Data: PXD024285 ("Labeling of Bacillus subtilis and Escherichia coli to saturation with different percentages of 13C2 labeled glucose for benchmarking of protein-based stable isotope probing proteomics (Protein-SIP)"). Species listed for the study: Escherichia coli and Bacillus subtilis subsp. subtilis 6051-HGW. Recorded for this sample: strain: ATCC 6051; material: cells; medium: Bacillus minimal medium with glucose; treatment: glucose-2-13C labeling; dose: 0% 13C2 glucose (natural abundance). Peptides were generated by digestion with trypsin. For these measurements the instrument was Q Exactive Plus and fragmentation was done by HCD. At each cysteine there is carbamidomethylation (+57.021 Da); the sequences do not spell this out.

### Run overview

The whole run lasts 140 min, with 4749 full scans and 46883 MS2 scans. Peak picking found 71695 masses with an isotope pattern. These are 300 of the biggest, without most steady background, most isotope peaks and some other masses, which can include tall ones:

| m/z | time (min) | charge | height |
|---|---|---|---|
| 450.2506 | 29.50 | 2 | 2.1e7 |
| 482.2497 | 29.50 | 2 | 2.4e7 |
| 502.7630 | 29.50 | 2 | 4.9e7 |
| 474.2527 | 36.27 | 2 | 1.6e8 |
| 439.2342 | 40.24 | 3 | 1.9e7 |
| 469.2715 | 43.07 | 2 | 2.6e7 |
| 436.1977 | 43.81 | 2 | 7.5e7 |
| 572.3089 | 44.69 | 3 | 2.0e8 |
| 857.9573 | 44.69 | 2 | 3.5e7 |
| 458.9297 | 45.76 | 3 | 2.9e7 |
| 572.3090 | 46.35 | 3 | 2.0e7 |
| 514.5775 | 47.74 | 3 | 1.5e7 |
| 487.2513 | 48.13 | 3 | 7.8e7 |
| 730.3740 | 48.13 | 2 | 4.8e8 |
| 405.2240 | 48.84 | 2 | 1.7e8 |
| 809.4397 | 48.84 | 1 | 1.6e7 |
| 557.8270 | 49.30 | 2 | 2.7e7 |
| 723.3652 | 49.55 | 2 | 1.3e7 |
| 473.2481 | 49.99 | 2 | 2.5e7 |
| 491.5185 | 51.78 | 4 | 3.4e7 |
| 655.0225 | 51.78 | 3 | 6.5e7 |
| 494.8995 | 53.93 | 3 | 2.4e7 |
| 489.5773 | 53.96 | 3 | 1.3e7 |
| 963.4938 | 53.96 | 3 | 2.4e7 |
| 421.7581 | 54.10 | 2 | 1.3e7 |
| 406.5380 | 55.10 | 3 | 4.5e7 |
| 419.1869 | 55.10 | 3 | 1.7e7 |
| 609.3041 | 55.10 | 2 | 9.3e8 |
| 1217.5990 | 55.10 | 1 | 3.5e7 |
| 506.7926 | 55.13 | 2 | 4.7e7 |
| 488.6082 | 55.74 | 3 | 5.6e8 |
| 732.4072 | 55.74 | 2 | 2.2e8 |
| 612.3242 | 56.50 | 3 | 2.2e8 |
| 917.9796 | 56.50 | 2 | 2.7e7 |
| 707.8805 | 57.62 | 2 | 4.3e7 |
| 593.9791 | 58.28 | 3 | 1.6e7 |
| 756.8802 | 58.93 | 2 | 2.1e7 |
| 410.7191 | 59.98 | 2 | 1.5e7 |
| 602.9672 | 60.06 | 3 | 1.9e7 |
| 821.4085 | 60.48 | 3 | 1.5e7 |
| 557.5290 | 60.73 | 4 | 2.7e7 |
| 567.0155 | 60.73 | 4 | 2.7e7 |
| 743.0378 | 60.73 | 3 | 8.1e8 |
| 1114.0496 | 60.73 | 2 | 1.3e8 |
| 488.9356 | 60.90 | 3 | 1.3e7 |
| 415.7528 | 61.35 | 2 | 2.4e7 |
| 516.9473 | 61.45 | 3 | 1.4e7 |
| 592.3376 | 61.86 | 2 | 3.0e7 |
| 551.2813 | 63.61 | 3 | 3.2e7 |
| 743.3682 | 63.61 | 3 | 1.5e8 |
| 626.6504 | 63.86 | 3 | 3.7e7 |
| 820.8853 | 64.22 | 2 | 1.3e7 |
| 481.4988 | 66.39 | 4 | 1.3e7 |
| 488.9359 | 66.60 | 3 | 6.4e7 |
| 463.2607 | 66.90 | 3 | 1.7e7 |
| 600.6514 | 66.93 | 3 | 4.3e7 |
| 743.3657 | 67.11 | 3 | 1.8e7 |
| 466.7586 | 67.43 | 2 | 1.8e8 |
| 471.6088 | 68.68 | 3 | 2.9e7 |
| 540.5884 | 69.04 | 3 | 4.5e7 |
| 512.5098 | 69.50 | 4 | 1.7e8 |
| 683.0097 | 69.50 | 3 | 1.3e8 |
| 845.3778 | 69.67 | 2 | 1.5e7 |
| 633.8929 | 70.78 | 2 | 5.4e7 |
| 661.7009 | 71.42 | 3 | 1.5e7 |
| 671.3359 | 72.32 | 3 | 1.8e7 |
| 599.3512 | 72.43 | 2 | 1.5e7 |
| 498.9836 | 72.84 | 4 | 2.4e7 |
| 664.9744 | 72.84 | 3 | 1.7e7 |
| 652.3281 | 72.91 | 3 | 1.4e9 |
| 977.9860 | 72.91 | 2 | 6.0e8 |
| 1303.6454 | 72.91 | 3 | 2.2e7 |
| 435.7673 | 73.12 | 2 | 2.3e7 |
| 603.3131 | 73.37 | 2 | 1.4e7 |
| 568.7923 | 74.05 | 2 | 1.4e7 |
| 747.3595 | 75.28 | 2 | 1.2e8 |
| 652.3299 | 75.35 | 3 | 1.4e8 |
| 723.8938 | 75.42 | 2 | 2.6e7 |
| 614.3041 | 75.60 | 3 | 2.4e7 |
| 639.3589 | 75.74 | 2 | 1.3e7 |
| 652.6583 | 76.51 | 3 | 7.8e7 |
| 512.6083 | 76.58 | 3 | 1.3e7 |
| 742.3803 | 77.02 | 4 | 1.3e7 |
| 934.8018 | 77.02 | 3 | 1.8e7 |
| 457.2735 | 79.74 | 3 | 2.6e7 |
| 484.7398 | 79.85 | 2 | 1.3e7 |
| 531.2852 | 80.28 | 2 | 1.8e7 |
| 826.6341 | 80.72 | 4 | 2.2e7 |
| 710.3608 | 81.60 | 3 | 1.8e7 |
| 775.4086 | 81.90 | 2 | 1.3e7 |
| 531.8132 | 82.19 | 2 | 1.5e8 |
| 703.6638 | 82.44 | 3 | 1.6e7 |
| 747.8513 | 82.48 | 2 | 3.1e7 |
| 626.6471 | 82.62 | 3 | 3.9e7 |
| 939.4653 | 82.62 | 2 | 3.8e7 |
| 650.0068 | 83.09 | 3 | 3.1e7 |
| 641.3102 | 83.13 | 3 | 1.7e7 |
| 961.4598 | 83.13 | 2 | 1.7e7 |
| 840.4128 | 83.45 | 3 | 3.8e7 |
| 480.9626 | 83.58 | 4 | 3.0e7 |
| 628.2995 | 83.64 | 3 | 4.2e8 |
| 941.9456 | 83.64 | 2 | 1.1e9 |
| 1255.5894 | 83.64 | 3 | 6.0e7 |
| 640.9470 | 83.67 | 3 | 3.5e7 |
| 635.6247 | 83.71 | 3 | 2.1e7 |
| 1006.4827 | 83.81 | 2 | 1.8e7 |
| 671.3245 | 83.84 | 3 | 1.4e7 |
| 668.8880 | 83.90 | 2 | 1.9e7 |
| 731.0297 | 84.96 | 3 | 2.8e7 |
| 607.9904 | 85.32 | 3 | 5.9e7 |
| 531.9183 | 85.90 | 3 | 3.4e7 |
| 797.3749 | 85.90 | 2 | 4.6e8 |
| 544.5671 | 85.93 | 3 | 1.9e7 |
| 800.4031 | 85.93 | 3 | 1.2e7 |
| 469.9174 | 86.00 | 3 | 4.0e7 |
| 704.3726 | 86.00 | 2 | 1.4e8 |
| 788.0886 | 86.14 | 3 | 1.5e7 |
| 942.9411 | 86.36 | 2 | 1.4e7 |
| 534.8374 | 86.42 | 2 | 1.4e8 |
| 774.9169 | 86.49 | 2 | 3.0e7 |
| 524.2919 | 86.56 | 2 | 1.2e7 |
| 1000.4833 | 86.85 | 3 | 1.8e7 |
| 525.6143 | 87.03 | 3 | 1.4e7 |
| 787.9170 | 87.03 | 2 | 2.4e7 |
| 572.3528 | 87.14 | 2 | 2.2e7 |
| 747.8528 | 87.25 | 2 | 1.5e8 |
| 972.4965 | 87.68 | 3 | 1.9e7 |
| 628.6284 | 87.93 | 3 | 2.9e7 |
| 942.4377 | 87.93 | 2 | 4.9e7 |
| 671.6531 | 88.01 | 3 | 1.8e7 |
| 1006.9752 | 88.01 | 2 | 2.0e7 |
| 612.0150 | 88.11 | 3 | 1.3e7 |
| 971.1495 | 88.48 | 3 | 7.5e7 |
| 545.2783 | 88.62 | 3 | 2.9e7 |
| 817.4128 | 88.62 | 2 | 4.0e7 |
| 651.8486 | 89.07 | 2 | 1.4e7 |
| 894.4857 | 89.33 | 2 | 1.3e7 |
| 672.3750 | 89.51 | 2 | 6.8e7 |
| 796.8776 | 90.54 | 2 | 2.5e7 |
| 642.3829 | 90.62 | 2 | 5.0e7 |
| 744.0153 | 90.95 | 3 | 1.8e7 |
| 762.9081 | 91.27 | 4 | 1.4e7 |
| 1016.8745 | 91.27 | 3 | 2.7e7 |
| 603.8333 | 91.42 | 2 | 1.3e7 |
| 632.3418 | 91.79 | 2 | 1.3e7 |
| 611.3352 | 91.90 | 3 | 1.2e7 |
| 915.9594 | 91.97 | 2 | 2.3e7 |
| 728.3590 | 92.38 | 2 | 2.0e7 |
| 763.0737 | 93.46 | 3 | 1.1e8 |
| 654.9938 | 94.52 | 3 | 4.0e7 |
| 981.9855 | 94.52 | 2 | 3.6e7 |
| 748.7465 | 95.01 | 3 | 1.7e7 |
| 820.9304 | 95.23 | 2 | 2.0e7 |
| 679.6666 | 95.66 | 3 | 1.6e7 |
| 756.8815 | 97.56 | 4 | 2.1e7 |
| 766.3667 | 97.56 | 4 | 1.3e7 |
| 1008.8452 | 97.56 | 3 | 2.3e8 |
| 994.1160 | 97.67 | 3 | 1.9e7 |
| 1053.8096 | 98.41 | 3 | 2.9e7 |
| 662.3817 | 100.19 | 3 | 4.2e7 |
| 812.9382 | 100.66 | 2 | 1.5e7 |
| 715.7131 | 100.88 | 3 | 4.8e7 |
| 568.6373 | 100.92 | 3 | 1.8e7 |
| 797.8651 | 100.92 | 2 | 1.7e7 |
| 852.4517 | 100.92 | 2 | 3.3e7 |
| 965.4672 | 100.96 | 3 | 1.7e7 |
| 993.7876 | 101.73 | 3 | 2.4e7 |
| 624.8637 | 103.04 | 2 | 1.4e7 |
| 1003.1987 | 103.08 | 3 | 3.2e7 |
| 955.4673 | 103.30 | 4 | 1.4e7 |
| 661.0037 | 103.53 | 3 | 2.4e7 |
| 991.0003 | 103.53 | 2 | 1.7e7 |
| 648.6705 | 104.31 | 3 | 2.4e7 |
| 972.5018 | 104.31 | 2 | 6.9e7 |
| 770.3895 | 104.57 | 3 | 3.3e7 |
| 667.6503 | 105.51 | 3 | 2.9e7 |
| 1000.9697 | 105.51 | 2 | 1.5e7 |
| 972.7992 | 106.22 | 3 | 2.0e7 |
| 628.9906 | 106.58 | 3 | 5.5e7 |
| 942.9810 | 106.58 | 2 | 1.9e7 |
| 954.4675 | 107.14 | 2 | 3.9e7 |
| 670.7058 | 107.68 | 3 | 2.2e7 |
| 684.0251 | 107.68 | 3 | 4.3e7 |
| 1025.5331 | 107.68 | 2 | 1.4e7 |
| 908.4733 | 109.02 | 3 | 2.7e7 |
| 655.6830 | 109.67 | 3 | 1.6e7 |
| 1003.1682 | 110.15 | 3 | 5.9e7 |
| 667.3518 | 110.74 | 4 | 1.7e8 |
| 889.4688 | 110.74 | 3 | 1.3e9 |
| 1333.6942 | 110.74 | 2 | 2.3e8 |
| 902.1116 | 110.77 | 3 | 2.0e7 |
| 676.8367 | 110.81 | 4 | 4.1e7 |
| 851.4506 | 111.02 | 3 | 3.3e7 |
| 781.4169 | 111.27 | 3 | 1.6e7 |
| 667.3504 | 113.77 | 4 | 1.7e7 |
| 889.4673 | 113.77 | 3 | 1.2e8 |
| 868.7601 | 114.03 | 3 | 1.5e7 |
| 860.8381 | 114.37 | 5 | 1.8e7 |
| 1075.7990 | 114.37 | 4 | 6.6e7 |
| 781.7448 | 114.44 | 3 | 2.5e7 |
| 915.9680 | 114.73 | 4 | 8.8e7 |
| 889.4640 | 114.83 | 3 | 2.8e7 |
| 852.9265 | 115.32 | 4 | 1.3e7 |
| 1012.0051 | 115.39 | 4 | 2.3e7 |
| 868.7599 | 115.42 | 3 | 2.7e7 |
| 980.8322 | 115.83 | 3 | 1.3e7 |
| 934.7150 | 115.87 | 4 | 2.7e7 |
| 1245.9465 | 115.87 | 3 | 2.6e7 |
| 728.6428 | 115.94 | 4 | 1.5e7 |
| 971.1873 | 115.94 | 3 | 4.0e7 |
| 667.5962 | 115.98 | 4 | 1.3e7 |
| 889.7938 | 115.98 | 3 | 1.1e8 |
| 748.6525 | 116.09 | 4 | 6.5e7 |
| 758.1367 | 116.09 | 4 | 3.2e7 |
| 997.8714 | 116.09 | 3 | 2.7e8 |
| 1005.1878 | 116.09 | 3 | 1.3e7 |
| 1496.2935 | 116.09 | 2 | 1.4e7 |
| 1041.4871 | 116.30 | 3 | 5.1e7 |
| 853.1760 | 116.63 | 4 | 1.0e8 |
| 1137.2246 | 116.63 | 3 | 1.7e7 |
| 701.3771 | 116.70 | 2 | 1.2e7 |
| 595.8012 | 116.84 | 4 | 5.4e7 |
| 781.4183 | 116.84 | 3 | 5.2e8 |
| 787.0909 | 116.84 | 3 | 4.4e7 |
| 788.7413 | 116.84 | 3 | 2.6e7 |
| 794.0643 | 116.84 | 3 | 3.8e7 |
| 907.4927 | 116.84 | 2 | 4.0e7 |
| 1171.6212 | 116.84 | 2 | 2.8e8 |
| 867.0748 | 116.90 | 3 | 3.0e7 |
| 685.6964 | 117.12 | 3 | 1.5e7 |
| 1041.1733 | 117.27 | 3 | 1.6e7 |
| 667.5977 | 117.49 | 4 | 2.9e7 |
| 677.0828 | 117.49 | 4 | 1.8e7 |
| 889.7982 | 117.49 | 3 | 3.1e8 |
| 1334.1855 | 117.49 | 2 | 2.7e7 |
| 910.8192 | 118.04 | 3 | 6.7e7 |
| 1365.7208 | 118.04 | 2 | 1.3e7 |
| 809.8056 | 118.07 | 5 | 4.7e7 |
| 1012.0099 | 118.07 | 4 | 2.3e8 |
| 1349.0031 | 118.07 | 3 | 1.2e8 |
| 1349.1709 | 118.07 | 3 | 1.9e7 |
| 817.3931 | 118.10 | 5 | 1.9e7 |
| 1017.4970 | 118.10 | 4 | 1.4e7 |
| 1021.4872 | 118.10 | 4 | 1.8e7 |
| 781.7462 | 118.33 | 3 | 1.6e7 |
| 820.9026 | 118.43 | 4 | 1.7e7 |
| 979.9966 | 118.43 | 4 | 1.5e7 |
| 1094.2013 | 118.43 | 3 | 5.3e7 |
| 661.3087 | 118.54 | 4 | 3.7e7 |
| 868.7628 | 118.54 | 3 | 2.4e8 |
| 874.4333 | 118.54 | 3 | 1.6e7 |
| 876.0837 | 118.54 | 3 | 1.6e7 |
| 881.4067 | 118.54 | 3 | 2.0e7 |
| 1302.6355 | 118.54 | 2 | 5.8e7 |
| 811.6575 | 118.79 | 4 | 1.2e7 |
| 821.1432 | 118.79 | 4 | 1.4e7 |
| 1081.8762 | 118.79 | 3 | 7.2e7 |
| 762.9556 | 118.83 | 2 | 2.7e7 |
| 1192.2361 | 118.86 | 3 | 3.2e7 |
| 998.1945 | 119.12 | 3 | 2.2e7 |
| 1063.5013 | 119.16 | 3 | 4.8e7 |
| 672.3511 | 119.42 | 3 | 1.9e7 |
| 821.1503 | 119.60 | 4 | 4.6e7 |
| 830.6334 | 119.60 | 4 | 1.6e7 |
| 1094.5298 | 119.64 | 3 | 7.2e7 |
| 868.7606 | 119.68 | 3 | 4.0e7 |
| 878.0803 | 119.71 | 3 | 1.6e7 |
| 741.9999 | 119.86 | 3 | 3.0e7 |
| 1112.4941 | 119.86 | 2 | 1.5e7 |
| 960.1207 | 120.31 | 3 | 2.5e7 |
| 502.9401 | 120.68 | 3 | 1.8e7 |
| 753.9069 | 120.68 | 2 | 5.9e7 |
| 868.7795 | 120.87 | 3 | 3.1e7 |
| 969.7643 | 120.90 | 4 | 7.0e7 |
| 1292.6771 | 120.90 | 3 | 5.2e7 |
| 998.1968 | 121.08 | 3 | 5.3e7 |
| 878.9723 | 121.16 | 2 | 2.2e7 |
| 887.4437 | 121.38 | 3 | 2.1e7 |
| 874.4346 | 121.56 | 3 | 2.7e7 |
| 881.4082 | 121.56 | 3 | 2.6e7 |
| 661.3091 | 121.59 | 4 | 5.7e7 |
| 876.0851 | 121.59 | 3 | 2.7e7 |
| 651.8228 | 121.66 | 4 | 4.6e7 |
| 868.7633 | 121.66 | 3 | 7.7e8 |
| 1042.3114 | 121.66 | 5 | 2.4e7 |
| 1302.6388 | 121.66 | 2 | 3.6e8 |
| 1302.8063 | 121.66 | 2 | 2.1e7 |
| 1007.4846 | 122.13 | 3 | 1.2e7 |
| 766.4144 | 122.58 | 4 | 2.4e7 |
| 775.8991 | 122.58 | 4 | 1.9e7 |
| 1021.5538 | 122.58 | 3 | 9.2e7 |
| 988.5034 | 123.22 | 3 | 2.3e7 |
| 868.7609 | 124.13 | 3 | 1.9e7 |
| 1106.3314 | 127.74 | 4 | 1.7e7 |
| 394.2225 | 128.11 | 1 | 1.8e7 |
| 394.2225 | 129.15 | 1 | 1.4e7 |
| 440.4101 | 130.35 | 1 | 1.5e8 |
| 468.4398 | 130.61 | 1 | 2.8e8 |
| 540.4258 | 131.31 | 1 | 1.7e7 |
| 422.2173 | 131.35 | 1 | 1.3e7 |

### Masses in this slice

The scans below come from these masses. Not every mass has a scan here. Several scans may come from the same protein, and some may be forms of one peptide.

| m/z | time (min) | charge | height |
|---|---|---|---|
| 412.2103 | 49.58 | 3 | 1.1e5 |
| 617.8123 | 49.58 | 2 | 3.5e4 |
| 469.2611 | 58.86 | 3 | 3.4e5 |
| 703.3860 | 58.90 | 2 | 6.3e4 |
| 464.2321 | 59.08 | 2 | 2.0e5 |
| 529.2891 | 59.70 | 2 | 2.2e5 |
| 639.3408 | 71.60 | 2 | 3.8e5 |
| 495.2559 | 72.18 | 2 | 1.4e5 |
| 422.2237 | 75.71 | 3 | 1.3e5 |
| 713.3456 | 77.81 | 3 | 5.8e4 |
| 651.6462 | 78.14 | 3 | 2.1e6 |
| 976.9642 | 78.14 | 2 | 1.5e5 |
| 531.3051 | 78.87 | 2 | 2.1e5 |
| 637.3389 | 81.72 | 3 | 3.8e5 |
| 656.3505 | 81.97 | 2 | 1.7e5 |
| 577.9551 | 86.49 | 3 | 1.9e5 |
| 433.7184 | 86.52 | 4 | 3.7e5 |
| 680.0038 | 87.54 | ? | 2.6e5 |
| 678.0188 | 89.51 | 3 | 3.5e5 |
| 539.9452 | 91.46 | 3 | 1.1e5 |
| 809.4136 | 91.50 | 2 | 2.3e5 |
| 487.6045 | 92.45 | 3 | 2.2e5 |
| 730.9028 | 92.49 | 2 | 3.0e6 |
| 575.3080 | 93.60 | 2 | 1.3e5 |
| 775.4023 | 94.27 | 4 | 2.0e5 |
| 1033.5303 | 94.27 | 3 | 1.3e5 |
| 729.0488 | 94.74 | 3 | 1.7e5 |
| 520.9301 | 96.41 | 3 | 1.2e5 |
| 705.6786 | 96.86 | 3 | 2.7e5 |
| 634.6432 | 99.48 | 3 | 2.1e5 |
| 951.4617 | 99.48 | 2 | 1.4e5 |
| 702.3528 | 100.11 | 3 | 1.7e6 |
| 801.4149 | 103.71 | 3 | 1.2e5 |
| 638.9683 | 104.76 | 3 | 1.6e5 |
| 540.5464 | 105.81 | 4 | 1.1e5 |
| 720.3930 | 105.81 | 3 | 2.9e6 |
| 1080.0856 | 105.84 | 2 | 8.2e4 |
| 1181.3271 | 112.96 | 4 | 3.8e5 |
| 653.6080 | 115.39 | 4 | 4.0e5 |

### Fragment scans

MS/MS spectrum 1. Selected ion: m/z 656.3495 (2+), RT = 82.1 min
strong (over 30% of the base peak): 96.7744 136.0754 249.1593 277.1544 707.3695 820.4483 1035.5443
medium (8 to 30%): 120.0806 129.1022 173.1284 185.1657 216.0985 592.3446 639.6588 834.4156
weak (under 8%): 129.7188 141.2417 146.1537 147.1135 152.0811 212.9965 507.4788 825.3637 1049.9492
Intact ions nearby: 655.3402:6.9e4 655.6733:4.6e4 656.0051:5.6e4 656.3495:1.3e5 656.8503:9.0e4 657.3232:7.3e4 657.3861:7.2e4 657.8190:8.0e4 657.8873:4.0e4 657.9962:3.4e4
First choice: YLSQIDGFQLK 0.99
Protein: Transcriptional regulatory protein MalR (malR, O05251)
Assigned peaks:
imm F	120.0806
y1-H2O	129.1022
imm Y	136.0754
y1	147.1135
SQ internal	216.0985
a2	249.1593
b2	277.1544
y5	592.3446
y6	707.3695
y7	820.4483
y9	1035.5443

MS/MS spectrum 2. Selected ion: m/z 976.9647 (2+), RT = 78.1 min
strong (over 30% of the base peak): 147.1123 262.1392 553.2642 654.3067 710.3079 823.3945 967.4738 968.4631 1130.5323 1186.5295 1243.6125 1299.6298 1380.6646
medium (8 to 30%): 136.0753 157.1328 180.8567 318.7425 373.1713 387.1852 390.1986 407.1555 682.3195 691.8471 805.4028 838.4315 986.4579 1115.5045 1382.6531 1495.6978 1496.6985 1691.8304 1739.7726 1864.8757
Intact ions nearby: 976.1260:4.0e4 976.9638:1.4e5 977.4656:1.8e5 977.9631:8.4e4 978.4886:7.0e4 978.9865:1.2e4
First choice: LADSADHLYEALTYQDK 0.99
Protein: Oligopeptidase PepF (pepF, O31605)
Assigned peaks:
imm Y	136.0753
y1	147.1123
a2	157.1328
y2	262.1392
y3-NH3	373.1713
b4	387.1852
y3	390.1986
YQD internal	407.1555
y4	553.2642
y5	654.3067
y11-NH3^2	682.3195
b7	710.3079
b8	823.3945
y7	838.4315
y8	967.4738
prec-NH3^2	968.4631
b9	986.4579
b10	1115.5045
y9	1130.5323
b11	1186.5295
y10	1243.6125
b12	1299.6298
y11	1380.6646
b13-H2O	1382.6531
y12	1495.6978
y12 isotope	1496.6985

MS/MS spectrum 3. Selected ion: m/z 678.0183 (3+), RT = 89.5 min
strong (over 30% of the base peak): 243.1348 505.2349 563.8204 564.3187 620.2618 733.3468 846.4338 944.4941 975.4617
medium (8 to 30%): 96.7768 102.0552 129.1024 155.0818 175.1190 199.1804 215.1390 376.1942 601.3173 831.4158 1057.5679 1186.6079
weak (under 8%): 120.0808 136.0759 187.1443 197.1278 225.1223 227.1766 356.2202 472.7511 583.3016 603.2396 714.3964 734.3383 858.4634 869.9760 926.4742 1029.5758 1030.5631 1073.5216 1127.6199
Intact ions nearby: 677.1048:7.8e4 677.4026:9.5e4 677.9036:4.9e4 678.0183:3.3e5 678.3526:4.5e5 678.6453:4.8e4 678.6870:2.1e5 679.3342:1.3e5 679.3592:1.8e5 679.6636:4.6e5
First choice: LTEKETEILEILDENSR 0.99
Protein: Uncharacterized HTH-type transcriptional regulator YugG (yugG, O05236)
Assigned peaks:
imm E	102.0552
y1	175.1190
a2	187.1443
b2-H2O	197.1278
IL-CO internal	199.1804
b2	215.1390
EI-H2O internal	225.1223
IL internal	227.1766
EI internal	243.1348
EIL internal	356.2202
y3	376.1942
b8^2	472.7511
y4	505.2349
b5-H2O	583.3016
b5	601.3173
y5-NH3	603.2396
y5	620.2618
y6	733.3468
b7	831.4158
y7	846.4338
b8-H2O	926.4742
b8	944.4941
y8	975.4617
a9	1029.5758
b9	1057.5679
b10	1186.6079

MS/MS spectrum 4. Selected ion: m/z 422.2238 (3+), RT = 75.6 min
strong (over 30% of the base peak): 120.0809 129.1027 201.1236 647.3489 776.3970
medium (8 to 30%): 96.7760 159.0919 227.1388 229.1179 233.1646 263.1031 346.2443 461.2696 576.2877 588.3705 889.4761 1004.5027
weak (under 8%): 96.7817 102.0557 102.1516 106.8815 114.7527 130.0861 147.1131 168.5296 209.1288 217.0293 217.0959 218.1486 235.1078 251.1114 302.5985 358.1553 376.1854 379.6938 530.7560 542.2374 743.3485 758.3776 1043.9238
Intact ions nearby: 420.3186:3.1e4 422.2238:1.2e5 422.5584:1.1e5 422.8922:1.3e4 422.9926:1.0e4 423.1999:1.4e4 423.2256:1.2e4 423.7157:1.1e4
First choice: IFDLEWDKAK 0.99
Protein: Protein YwqH (ywqH, P96720)
Assigned peaks:
imm E	102.0557
imm F	120.0809
y1-H2O	129.1027
y1-NH3	130.0861
y1	147.1131
imm W	159.0919
y2-NH3	201.1236
y2	218.1486
DL internal	229.1179
a2	233.1646
FD-CO internal	235.1078
FD internal	263.1031
y3	346.2443
b3	376.1854
y6-H2O^2	379.6938
y4	461.2696
y9^2	576.2877
y5	647.3489
y6-H2O	758.3776
y6	776.3970
y7	889.4761
y8	1004.5027

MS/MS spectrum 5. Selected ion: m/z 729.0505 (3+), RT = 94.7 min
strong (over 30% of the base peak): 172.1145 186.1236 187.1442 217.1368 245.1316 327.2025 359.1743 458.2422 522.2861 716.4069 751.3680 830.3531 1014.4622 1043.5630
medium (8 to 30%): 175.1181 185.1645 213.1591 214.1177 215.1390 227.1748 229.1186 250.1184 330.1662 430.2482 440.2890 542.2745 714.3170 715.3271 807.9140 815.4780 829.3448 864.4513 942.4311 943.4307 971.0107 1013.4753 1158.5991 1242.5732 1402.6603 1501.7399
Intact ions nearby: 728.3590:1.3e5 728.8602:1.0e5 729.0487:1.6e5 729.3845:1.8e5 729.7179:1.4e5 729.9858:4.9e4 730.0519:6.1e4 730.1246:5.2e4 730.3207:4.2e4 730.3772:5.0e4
First choice: MINVLIVEDDPMVGELNKR 0.99
Protein: Transcriptional regulatory protein MalR (malR, O05251)
Assigned peaks:
y1	175.1181
VL-CO internal	185.1645
NV-CO internal	186.1236
VL internal	213.1591
NV internal	214.1177
a2	217.1368
LI internal	227.1748
VE internal	229.1186
b2	245.1316
INV internal	327.2025
b3	359.1743
a4	430.2482
INVL internal	440.2890
b4	458.2422
y9^2	522.2861
y6	716.4069
y13^2	751.3680
y14^2	807.9140
y7	815.4780
y15^2	864.4513
y17^2	971.0107
y9	1043.5630
y10	1158.5991
y12	1402.6603
y13	1501.7399
Another precursor seems to contribute: TLDLAIDGDGYFR (2+, m/z 728.36): b2 215.1390, b3 330.1662, y4 542.2745, y6 714.3170, y7 829.3448, y8 942.4311

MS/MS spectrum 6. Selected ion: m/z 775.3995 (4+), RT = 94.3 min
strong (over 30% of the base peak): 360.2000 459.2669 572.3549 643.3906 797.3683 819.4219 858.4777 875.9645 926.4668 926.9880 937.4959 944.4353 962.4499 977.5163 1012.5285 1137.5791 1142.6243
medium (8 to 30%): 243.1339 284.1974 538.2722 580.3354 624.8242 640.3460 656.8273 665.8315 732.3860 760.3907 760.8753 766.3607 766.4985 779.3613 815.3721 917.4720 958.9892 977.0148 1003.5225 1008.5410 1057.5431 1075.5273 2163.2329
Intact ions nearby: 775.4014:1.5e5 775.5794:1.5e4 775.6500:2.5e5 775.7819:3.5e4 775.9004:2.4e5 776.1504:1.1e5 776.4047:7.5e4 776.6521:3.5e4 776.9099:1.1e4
First choice: LPEEGTTSFLATTITQEHGNISQALVNAR 0.90
Protein: N-acetylglucosamine-6-phosphate deacetylase (nagA, O34450)
Assigned peaks:
ALV internal	284.1974
y3	360.2000
y4	459.2669
y5	572.3549
y12^2	640.3460
y6	643.3906
y14-NH3^2	760.3907
b8-H2O	797.3683
b8	815.3721
y15^2	819.4219
y8	858.4777
y16^2	875.9645
y17-H2O^2	917.4720
b9-H2O	944.4353
b9	962.4499
y18^2	977.0148
y18^2 isotope	977.5163
y19-H2O^2	1003.5225
y19^2	1012.5285
b10	1075.5273
y11	1142.6243

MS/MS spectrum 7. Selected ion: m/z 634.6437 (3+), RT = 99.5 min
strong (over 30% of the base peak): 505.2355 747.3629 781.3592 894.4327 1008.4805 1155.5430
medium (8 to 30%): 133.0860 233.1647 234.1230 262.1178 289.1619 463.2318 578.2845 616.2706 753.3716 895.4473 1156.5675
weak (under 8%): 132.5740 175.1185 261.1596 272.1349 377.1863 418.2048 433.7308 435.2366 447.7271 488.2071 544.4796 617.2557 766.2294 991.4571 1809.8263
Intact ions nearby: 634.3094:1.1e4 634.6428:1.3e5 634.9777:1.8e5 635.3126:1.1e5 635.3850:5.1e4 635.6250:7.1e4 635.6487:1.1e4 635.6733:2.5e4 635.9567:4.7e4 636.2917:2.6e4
First choice: [-17.0265]-QITHGNFINFLESENR 0.99
Protein: Oligopeptidase PepF (pepF, O31605)
Assigned peaks:
y1	175.1185
FI-CO internal	233.1647
NF-CO internal	234.1230
FI internal	261.1596
NF internal	262.1178
y2-NH3	272.1349
y2	289.1619
y3	418.2048
a4	435.2366
b8^2	447.7271
b4	463.2318
y4-NH3	488.2071
y4	505.2355
b10^2	578.2845
y5-H2O	616.2706
y6	747.3629
a7	753.3716
b7	781.3592
b8	894.4327
b9-NH3	991.4571
b9	1008.4805
b10	1155.5430

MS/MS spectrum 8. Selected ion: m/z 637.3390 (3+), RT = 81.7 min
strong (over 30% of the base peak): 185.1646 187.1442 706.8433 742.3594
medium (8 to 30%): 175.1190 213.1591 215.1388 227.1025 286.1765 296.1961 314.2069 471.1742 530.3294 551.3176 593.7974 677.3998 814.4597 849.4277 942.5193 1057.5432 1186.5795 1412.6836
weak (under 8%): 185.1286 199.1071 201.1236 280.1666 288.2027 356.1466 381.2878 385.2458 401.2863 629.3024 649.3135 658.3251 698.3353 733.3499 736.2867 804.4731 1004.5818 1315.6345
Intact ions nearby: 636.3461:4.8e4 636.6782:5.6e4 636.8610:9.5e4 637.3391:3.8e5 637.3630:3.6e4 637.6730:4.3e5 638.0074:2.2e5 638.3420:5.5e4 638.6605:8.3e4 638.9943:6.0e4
First choice: IVTLAPEEDQHFELIR 0.99
Protein: N-acetylglucosamine-6-phosphate deacetylase (nagA, O34450)
Assigned peaks:
y1	175.1190
LA internal	185.1286
a2	185.1646
TL-CO internal	187.1442
PE-CO internal	199.1071
VT internal	201.1236
b2	213.1591
TL internal	215.1388
PE internal	227.1025
TLA internal	286.1765
y2	288.2027
b3-H2O	296.1961
b3	314.2069
PEE internal	356.1466
VTLA internal	385.2458
y3	401.2863
PEED internal	471.1742
y4	530.3294
y9^2	593.7974
y10-H2O^2	649.3135
y10^2	658.3251
y5	677.3998
y11-NH3^2	698.3353
y11^2	706.8433
y12-H2O^2	733.3499
PEEDQH internal	736.2867
y12^2	742.3594
y6	814.4597
y14^2	849.4277
y7	942.5193
y8	1057.5432
y9	1186.5795
y10	1315.6345
y11	1412.6836

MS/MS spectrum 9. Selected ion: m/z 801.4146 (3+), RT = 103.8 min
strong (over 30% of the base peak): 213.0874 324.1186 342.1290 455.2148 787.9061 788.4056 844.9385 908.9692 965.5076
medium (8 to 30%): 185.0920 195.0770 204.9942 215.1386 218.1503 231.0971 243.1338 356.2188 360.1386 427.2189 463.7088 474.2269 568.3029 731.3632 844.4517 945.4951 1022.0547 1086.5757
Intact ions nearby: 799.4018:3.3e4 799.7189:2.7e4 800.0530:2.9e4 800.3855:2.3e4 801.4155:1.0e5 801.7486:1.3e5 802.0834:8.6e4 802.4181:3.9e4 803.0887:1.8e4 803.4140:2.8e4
First choice: ETEILEILDENSRADLETIAK 0.90
Protein: Uncharacterized HTH-type transcriptional regulator YugG (yugG, O05236)
Assigned peaks:
b2-H2O	213.0874
TI internal	215.1386
y2	218.1503
b2	231.0971
EI internal	243.1338
b3-H2O	342.1290
EIL internal	356.2188
b3	360.1386
b4-H2O	455.2148
b5-H2O	568.3029
y13^2	731.3632
y14^2	787.9061
y14^2 isotope	788.4056
y15^2	844.4517
y16^2	908.9692
y17^2	965.5076
y18^2	1022.0547
y19^2	1086.5757

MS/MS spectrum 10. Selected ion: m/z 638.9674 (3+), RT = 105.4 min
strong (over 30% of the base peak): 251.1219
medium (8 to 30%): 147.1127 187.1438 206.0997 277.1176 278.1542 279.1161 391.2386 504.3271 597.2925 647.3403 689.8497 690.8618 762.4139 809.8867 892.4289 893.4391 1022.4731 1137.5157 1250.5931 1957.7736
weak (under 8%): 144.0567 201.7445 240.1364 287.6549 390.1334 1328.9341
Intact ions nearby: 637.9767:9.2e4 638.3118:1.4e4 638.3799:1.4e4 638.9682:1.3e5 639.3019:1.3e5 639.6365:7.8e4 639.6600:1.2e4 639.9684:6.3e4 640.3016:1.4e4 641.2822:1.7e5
First choice: MFEEKLDEMEELLMK 0.99
Protein: Oligopeptidase PepF (pepF, O31605)
Assigned peaks:
y1	147.1127
a2	251.1219
FE internal	277.1176
y2	278.1542
b2	279.1161
EME internal	390.1334
y3	391.2386
y4	504.3271
y11^2	689.8497
y6	762.4139
y13-H2O^2	809.8867
y14^2	892.4289
y7	893.4391
y8	1022.4731
y9	1137.5157
y10	1250.5931

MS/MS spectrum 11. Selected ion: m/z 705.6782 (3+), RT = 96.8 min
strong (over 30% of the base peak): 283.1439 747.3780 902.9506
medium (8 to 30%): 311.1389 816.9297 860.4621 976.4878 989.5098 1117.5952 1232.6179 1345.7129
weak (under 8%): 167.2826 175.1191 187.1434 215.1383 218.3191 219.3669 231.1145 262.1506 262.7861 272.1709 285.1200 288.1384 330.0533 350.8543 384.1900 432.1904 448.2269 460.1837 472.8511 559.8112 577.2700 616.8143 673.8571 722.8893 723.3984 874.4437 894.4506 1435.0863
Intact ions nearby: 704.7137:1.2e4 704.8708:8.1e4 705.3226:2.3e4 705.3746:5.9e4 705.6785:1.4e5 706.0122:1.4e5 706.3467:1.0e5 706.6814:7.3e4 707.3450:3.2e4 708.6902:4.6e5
First choice: YFGDGMVIDKEIGLEWSR 0.99
Protein: Oligopeptidase PepF (pepF, O31605)
Assigned peaks:
y1	175.1191
MV internal	231.1145
y2	262.1506
a2	283.1439
GMV internal	288.1384
b2	311.1389
y3	448.2269
y4	577.2700
y10^2	616.8143
y12^2	722.8893
y6	747.3780
y14^2	816.9297
y7	860.4621
y15^2	874.4437
y16-NH3^2	894.4506
y16^2	902.9506
y17^2	976.4878
y8	989.5098
y9	1117.5952
y10	1232.6179
y11	1345.7129

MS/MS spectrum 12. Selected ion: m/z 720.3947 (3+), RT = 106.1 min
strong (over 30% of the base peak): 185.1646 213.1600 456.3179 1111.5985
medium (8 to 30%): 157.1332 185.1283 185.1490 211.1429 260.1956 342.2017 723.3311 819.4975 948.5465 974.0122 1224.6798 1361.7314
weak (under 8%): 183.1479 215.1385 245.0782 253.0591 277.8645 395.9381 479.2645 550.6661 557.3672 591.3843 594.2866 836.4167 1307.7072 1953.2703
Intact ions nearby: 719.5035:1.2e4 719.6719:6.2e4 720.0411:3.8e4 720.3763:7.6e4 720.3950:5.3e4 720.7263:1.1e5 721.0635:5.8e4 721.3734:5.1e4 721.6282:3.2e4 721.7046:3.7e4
First choice: VLELDEVHIYDLYTPLVK 0.90
Protein: Oligopeptidase PepF (pepF, O31605)
Assigned peaks:
PL-CO internal	183.1479
a2	185.1646
PL internal	211.1429
b2	213.1600
DE internal	245.0782
b3	342.2017
y4	456.3179
EVHI internal	479.2645
y5	557.3672
y8	948.5465
y16^2	974.0122
y9	1111.5985
y10	1224.6798
y11	1361.7314

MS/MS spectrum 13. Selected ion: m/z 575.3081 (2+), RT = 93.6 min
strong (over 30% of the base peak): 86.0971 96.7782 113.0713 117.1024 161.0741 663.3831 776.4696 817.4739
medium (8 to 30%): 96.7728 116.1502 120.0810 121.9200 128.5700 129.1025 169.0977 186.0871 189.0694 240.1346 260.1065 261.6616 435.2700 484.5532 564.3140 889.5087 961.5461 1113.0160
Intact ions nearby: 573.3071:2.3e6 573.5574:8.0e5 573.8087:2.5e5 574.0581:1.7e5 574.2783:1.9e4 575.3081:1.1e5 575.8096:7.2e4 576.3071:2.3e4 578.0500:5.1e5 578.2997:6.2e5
First choice: GMGQIVELFR 0.99
Protein: SPbeta prophage-derived aminoglycoside N(3')-acetyltransferase-like protein YokD (yokD, O32003)
Assigned peaks:
imm L/I	86.0971
imm F	120.0810
a2	161.0741
GQ internal	186.0871
b2	189.0694
y3	435.2700
y4	564.3140
y5	663.3831
y6	776.4696
y8	961.5461

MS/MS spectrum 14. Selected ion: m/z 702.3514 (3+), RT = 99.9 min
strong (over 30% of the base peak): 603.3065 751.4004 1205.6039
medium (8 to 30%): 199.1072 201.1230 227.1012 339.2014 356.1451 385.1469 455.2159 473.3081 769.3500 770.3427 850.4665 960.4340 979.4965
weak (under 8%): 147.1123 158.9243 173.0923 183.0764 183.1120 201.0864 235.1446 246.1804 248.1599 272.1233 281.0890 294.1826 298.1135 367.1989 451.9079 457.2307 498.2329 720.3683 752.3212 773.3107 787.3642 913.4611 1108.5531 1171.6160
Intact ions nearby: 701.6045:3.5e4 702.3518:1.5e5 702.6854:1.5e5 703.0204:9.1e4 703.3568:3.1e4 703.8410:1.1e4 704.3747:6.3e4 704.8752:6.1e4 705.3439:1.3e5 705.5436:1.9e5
First choice: EAALSNNSIPEEVYDNLVK 0.99
Protein: Oligopeptidase PepF (pepF, O31605)
Assigned peaks:
y1	147.1123
a2	173.0923
b2-H2O	183.0764
LS-H2O internal	183.1120
PE-CO internal	199.1072
b2	201.0864
LS internal	201.1230
PE internal	227.1012
y2	246.1804
b3	272.1233
PEE internal	356.1451
b4-H2O	367.1989
PEEV internal	455.2159
y4	473.3081
y10^2	603.3065
y6	751.4004
b8-H2O	769.3500
b8-NH3	770.3427
b8	787.3642
y7	850.4665
y8	979.4965
y9	1108.5531
y10	1205.6039

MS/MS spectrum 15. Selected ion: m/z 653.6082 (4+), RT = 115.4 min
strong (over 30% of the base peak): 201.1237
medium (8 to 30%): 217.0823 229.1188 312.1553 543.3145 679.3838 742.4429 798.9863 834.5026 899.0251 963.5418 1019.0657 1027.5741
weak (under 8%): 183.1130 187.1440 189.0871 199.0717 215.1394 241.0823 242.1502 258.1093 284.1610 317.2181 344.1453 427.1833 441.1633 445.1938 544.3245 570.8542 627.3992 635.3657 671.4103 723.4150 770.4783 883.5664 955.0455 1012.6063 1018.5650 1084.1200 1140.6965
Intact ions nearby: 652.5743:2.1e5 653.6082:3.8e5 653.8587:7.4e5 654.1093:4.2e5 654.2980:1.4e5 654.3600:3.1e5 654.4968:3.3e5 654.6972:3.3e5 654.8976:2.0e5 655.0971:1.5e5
First choice: DIDTLQEEAITEIKEIVKPELGK 0.99
Protein: Protein YwqH (ywqH, P96720)
Assigned peaks:
TL-CO internal	187.1440
DT-CO internal	189.0871
DT-H2O internal	199.0717
a2	201.1237
TL internal	215.1394
DT internal	217.0823
b2	229.1188
LQ internal	242.1502
QE internal	258.1093
y3	317.2181
b3	344.1453
b4-H2O	427.1833
b4	445.1938
y5	543.3145
y10^2	570.8542
y11^2	627.3992
y6	671.4103
y13^2	742.4429
y7	770.4783
y14^2	798.9863
y15^2	834.5026
y8	883.5664
y16^2	899.0251
y17^2	963.5418
y9	1012.6063
y18-H2O^2	1018.5650
y18-NH3^2	1019.0657
y18^2	1027.5741
y19^2	1084.1200
y10	1140.6965

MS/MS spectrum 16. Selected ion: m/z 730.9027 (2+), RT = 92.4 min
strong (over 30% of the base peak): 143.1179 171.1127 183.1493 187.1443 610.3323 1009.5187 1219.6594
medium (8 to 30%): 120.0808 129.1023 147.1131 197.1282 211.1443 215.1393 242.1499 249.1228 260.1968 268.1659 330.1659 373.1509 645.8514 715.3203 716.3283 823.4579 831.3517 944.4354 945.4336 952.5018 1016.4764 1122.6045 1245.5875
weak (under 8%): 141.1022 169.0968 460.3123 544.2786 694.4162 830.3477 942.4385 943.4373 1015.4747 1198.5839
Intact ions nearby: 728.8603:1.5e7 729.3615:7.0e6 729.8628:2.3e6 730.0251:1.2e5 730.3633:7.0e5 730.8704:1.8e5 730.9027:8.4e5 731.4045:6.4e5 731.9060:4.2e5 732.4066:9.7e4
First choice: GLAPLGEEYASILK 0.99
Protein: Oligopeptidase PepF (pepF, O31605)
Assigned peaks:
y1-H2O	129.1023
AP-CO internal	141.1022
a2	143.1179
y1	147.1131
AP internal	169.0968
b2	171.1127
PL-CO internal	183.1493
PL internal	211.1443
b3	242.1499
y2	260.1968
PLG internal	268.1659
y4	460.3123
y11^2	610.3323
y12^2	645.8514
y6	694.4162
y7	823.4579
y8	952.5018
y9	1009.5187
y10	1122.6045
y11	1219.6594

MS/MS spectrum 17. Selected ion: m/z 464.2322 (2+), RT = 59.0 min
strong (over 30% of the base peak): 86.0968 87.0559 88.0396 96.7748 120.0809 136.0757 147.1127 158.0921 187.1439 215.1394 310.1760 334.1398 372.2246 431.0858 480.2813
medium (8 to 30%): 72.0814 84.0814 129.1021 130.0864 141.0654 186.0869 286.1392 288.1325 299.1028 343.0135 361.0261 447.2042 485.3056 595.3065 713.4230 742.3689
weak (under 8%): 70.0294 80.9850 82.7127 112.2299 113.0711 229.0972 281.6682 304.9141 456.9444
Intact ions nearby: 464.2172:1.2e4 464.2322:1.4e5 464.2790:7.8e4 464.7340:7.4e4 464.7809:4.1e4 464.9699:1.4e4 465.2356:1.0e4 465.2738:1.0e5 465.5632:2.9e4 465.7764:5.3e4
First choice: NAFDAVYK 0.99
Protein: Oligopeptidase PepF (pepF, O31605)
Assigned peaks:
imm V	72.0814
imm K-NH3	84.0814
a1	87.0559
imm D	88.0396
imm F	120.0809
y1-H2O	129.1021
y1-NH3	130.0864
imm Y	136.0757
y1	147.1127
a2	158.0921
b2	186.0869
DAV internal	286.1392
y2	310.1760
AFD internal	334.1398
y4	480.2813
y5	595.3065
y6	742.3689

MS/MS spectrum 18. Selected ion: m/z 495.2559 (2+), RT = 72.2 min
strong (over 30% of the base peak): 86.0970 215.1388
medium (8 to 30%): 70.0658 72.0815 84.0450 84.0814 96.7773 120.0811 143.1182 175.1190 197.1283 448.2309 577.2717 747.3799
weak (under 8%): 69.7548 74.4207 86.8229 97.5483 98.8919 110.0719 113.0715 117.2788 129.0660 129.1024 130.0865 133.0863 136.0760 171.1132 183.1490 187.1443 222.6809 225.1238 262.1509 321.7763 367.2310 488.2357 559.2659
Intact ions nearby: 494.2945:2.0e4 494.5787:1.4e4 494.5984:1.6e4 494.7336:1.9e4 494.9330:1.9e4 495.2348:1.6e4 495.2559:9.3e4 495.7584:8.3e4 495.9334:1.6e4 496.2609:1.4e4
Compared with scan 11, the neutral mass is about 1125.52 Da lighter. Shared peaks include that scan's y1, y2, y3, y4 and y6.
First choice: EIGLEWSR 0.99
Protein: Oligopeptidase PepF (pepF, O31605)
Assigned peaks:
imm E-H2O	84.0450
imm L/I	86.0970
IG-CO internal	143.1182
IG internal	171.1132
y1	175.1190
a2	215.1388
b2-H2O	225.1238
y2	262.1509
y3	448.2309
y4-H2O	559.2659
y4	577.2717
y6	747.3799

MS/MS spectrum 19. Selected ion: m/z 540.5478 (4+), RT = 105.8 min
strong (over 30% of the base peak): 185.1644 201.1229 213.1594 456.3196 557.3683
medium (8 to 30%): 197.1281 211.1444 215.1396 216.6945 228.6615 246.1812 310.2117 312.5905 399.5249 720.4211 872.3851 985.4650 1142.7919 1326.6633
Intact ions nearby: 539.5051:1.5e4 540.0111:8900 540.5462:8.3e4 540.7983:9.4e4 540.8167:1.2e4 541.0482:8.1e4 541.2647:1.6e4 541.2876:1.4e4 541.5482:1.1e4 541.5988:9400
Same neutral mass as scan 12, in a different charge state and at about the same time. The peaks in common include scan 12's b2, y4 and y5.
First choice: VLELDEVHIYDLYTPLVK 0.90
Protein: Oligopeptidase PepF (pepF, O31605)
Assigned peaks:
a2	185.1644
PL internal	211.1444
b2	213.1594
y4^2	228.6615
y2	246.1812
PLV internal	310.2117
y4	456.3196
y5	557.3683
y6	720.4211
b11	1326.6633

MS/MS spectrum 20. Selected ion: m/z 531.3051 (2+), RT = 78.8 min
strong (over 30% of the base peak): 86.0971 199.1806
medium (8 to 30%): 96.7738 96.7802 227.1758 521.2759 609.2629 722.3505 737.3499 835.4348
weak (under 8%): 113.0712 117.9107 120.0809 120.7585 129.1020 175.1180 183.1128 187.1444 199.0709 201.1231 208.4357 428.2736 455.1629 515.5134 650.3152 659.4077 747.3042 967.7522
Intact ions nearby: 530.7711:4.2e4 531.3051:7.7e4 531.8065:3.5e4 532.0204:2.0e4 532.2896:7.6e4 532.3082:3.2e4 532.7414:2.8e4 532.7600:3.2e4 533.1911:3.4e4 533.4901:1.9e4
First choice: LILITDSMR 0.99
Protein: N-acetylglucosamine-6-phosphate deacetylase (nagA, O34450)
Assigned peaks:
imm L/I	86.0971
y1	175.1180
a2	199.1806
b2	227.1758
y5	609.2629
y6	722.3505
y7	835.4348

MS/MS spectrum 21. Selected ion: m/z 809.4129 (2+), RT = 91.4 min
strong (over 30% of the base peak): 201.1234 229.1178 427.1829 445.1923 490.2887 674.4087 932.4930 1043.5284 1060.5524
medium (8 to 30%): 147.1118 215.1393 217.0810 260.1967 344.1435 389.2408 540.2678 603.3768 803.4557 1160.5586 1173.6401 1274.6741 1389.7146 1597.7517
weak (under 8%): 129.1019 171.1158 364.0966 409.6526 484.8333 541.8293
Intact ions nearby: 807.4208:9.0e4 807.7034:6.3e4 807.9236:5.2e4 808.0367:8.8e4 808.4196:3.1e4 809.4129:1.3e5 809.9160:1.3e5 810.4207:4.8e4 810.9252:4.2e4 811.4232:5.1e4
Compared with scan 15, the neutral mass is about 993.59 Da lighter. Recurring here: that scan's b2, b3 and b4.
First choice: DIDTLQEEAITEIK 0.99
Protein: Protein YwqH (ywqH, P96720)
Assigned peaks:
y1-H2O	129.1019
y1	147.1118
a2	201.1234
TL internal	215.1393
DT internal	217.0810
b2	229.1178
y2	260.1967
b3	344.1435
y3	389.2408
b4-H2O	427.1829
b4	445.1923
y4	490.2887
b5-H2O	540.2678
y5	603.3768
y6	674.4087
y7	803.4557
y8	932.4930
y9-NH3	1043.5284
y9	1060.5524
y10	1173.6401
y11	1274.6741
y12	1389.7146

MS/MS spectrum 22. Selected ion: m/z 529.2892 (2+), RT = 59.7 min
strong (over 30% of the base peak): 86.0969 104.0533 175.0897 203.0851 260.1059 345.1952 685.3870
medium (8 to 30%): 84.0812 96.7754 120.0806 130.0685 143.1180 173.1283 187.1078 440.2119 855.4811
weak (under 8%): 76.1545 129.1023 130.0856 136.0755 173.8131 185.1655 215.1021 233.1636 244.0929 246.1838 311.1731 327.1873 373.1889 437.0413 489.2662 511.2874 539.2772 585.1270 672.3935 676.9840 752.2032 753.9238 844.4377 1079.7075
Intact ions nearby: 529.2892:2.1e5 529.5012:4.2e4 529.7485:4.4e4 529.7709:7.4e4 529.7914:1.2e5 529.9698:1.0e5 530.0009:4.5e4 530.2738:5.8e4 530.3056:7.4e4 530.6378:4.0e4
First choice: MAGIPVNEVK 0.99
Protein: Uncharacterized HTH-type transcriptional regulator YugG (yugG, O05236)
Assigned peaks:
imm K-NH3	84.0812
imm L/I	86.0969
imm M	104.0533
y1-H2O	129.1023
y1-NH3	130.0856
a2	175.0897
b2	203.0851
NE internal	244.0929
y2	246.1838
b3	260.1059
PVN internal	311.1731
a4	345.1952
b4	373.1889
PVNE internal	440.2119
y4	489.2662
y6	685.3870
y8	855.4811

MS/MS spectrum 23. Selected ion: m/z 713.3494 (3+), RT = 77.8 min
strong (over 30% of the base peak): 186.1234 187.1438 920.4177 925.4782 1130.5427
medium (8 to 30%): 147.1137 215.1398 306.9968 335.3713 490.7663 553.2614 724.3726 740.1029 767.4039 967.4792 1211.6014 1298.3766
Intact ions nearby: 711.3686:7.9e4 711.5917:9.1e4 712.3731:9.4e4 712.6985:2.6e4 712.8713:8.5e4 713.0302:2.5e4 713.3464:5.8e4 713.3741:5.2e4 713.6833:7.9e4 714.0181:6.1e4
Relative to scan 2, the neutral mass is about 185.11 Da heavier. Shared peaks include scan 2's y1, y4, y8 and y9.
First choice: GKLADSADHLYEALTYQDK 0.90
Protein: Oligopeptidase PepF (pepF, O31605)
Assigned peaks:
y1	147.1137
b2	186.1234
LT-CO internal	187.1438
LT internal	215.1398
y4	553.2614
y6	767.4039
y16^2	920.4177
y8	967.4792
y9	1130.5427

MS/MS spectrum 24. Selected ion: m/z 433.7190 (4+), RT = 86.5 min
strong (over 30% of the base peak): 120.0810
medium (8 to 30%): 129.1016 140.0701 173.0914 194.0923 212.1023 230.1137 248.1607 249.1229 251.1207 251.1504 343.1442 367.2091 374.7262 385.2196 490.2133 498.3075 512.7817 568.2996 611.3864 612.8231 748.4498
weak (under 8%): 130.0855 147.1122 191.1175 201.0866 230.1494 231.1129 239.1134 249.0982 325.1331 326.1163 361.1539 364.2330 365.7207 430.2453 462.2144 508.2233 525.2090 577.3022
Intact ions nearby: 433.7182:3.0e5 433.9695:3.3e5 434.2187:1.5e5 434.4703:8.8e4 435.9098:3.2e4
First choice: QTMFAEFEHLIHTK 0.99
Protein: Oligopeptidase PepF (pepF, O31605)
Assigned peaks:
imm F	120.0810
y1-H2O	129.1016
y1-NH3	130.0855
y1	147.1122
AE-CO internal	173.0914
AE internal	201.0866
b2-H2O	212.1023
b2	230.1137
y2-H2O	230.1494
HT internal	239.1134
y2	248.1607
HL internal	251.1504
b3-H2O	343.1442
b3	361.1539
HLI internal	364.2330
y6-H2O^2	365.7207
y3-H2O	367.2091
y6^2	374.7262
y3	385.2196
y7-H2O^2	430.2453
b4-H2O	490.2133
y4	498.3075
b4	508.2233
y8^2	512.7817
y9-H2O^2	568.2996
y9^2	577.3022
y5	611.3864
y10^2	612.8231
y6	748.4498

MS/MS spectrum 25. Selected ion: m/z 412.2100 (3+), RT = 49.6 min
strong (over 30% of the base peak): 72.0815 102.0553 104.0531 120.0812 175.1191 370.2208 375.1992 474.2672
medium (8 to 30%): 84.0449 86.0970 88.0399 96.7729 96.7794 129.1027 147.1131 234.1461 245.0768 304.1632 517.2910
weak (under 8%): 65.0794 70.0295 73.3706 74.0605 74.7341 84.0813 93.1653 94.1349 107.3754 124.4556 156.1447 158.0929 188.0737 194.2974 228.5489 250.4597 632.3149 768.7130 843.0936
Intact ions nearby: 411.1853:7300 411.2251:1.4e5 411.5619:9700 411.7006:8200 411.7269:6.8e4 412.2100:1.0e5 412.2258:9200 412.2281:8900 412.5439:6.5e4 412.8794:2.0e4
First choice: RGVGFDEVAER 0.99
Protein: Uncharacterized HTH-type transcriptional regulator YugG (yugG, O05236)
Assigned peaks:
imm V	72.0815
imm E-H2O	84.0449
imm D	88.0399
imm E	102.0553
imm F	120.0812
y1-NH3	158.0929
y1	175.1191
DE internal	245.0768
y2	304.1632
b4	370.2208
y3	375.1992
y4	474.2672
b5	517.2910
b6	632.3149

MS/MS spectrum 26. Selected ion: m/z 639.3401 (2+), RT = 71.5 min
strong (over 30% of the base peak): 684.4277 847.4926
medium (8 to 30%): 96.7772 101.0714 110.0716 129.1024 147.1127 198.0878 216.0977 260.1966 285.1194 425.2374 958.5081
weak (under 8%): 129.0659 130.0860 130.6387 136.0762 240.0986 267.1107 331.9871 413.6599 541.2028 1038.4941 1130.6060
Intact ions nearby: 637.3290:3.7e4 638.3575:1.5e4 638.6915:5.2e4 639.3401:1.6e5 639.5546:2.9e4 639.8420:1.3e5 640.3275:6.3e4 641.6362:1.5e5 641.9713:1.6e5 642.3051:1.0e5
First choice: AGSSQYPIDVLK 0.99
Protein: Oligopeptidase PepF (pepF, O31605)
Assigned peaks:
a2	101.0714
b2	129.0659
y1-H2O	129.1024
y1-NH3	130.0860
imm Y	136.0762
y1	147.1127
b3-H2O	198.0878
b3	216.0977
y2	260.1966
b4-H2O	285.1194
PIDV internal	425.2374
y6	684.4277
y7	847.4926

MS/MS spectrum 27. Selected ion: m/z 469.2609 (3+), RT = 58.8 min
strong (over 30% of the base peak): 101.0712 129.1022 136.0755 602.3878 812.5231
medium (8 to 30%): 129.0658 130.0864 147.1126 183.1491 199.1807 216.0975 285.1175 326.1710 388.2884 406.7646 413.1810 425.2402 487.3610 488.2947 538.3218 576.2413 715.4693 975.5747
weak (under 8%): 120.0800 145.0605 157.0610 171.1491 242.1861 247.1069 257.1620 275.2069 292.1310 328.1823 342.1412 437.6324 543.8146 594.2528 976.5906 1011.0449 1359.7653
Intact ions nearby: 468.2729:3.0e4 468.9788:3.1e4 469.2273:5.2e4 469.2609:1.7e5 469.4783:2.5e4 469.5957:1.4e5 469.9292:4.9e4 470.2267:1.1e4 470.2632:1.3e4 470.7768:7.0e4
Relative to scan 26, this peptide measures about 128.10 Da heavier. Shared peaks include scan 26's b2, b3 and y1. Shifted by that mass: scan 26's y2 to 388.2884 (y3 here), y6 to 812.5231 (y7 here), y7 to 975.5747 (y8 here).
First choice: AGSSQYPIDVLKK 0.99
Protein: Oligopeptidase PepF (pepF, O31605)
Assigned peaks:
a2	101.0712
b2	129.0658
y1-H2O	129.1022
y1-NH3	130.0864
imm Y	136.0755
GS internal	145.0605
y1	147.1126
b3	216.0975
LK internal	242.1861
y2	275.2069
b4-H2O	285.1175
QY internal	292.1310
PID internal	326.1710
y3	388.2884
y7^2	406.7646
b5-H2O	413.1810
PIDV internal	425.2402
y4	487.3610
y8^2	488.2947
PIDVL internal	538.3218
y9-NH3^2	543.8146
b6-H2O	576.2413
b6	594.2528
y5	602.3878
y6	715.4693
y7	812.5231
y8	975.5747

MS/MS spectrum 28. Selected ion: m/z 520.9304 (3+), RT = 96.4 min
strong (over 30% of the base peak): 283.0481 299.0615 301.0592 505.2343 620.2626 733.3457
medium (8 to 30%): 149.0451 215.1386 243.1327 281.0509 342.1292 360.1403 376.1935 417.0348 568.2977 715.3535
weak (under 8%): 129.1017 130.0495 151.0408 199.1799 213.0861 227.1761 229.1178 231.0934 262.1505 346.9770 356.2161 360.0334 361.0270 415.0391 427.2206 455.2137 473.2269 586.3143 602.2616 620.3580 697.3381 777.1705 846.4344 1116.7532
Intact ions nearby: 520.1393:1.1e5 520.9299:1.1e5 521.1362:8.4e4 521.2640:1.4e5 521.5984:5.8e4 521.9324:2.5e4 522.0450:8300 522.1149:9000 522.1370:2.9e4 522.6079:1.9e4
Against scan 3, this peptide measures about 471.26 Da lighter. Shared peaks include that scan's y3, y4, y5, y6 and y7. Shifted by that mass: that scan's b8 to 473.2269 (b4 here), b9 to 586.3143 (b5 here), b10 to 715.3535 (b6 here).
First choice: ETEILEILDENSR 0.99
Protein: Uncharacterized HTH-type transcriptional regulator YugG (yugG, O05236)
Assigned peaks:
IL-CO internal	199.1799
b2-H2O	213.0861
EI-CO internal	215.1386
IL internal	227.1761
LD internal	229.1178
b2	231.0934
EI internal	243.1327
y2	262.1505
b3-H2O	342.1292
EIL internal	356.2161
b3	360.1403
y3	376.1935
b4-H2O	455.2137
b4	473.2269
y4	505.2343
b5-H2O	568.2977
b5	586.3143
y5-H2O	602.2616
y5	620.2626
b6-H2O	697.3381
b6	715.3535
y6	733.3457
y7	846.4344

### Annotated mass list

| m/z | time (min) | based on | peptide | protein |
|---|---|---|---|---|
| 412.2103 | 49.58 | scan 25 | RGVGFDEVAER | yugG |
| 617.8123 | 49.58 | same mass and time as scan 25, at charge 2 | RGVGFDEVAER | yugG |
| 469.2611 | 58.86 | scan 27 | AGSSQYPIDVLKK | pepF |
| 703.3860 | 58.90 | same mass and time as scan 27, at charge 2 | AGSSQYPIDVLKK | pepF |
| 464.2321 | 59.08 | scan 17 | NAFDAVYK | pepF |
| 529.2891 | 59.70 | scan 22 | MAGIPVNEVK | yugG |
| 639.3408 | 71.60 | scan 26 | AGSSQYPIDVLK | pepF |
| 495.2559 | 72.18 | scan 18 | EIGLEWSR | pepF |
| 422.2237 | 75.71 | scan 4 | IFDLEWDKAK | ywqH |
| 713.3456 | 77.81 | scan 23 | GKLADSADHLYEALTYQDK | pepF |
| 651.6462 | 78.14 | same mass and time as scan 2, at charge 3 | LADSADHLYEALTYQDK | pepF |
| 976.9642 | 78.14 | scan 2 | LADSADHLYEALTYQDK | pepF |
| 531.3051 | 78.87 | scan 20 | LILITDSMR | nagA |
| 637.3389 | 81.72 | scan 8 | IVTLAPEEDQHFELIR | nagA |
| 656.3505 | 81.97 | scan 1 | YLSQIDGFQLK | malR |
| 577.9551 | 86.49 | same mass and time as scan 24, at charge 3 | QTMFAEFEHLIHTK | pepF |
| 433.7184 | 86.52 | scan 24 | QTMFAEFEHLIHTK | pepF |
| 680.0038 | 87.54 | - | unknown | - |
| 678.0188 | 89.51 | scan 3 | LTEKETEILEILDENSR | yugG |
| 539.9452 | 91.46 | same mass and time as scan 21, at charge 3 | DIDTLQEEAITEIK | ywqH |
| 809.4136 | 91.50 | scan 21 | DIDTLQEEAITEIK | ywqH |
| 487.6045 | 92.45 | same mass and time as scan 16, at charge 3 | GLAPLGEEYASILK | pepF |
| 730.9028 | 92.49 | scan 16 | GLAPLGEEYASILK | pepF |
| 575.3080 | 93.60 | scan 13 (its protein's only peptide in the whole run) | GMGQIVELFR | yokD (rests on one peptide) |
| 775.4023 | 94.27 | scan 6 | LPEEGTTSFLATTITQEHGNISQALVNAR | nagA |
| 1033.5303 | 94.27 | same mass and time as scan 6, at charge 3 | LPEEGTTSFLATTITQEHGNISQALVNAR | nagA |
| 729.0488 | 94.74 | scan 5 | MINVLIVEDDPMVGELNKR | malR |
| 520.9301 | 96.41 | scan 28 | ETEILEILDENSR | yugG |
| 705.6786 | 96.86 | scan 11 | YFGDGMVIDKEIGLEWSR | pepF |
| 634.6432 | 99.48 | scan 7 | [-17.0265]-QITHGNFINFLESENR | pepF |
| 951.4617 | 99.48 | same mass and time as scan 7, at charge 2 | [-17.0265]-QITHGNFINFLESENR | pepF |
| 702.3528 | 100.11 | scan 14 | EAALSNNSIPEEVYDNLVK | pepF |
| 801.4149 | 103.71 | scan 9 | ETEILEILDENSRADLETIAK | yugG |
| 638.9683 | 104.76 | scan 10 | MFEEKLDEMEELLMK | pepF |
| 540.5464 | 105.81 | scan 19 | VLELDEVHIYDLYTPLVK | pepF |
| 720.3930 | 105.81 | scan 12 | VLELDEVHIYDLYTPLVK | pepF |
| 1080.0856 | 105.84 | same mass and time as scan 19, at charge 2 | VLELDEVHIYDLYTPLVK | pepF |
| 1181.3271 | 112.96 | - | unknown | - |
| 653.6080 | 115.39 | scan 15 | DIDTLQEEAITEIKEIVKPELGK | ywqH |

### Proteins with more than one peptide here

- Scans 1 and 5: 2 peptides of Transcriptional regulatory protein MalR (malR, O05251). These scans cover residues 1-30 of its 235 residues.
- Scans 2, 7, 10, 11, 12, 14, 16, 17, 18, 19, 23, 24, 26 and 27: 13 peptides of Oligopeptidase PepF (pepF, O31605). These scans cover residues 114-132, 262-277, 282-289, 323-341, 360-377, 395-408, 526-539, 562-579, 623-635 and 652-666 of its 670 residues.
- Scans 3, 9, 22, 25 and 28: 5 peptides of Uncharacterized HTH-type transcriptional regulator YugG (yugG, O05236). These scans cover residues 3-37 and 79-89 of its 166 residues.
- Scans 4, 15 and 21: 3 peptides of Protein YwqH (ywqH, P96720). These scans cover residues 34-56 and 96-105 of its 140 residues.
- Scans 6, 8 and 20: 3 peptides of N-acetylglucosamine-6-phosphate deacetylase (nagA, O34450). These scans cover residues 87-115, 174-189 and 276-284 of its 396 residues.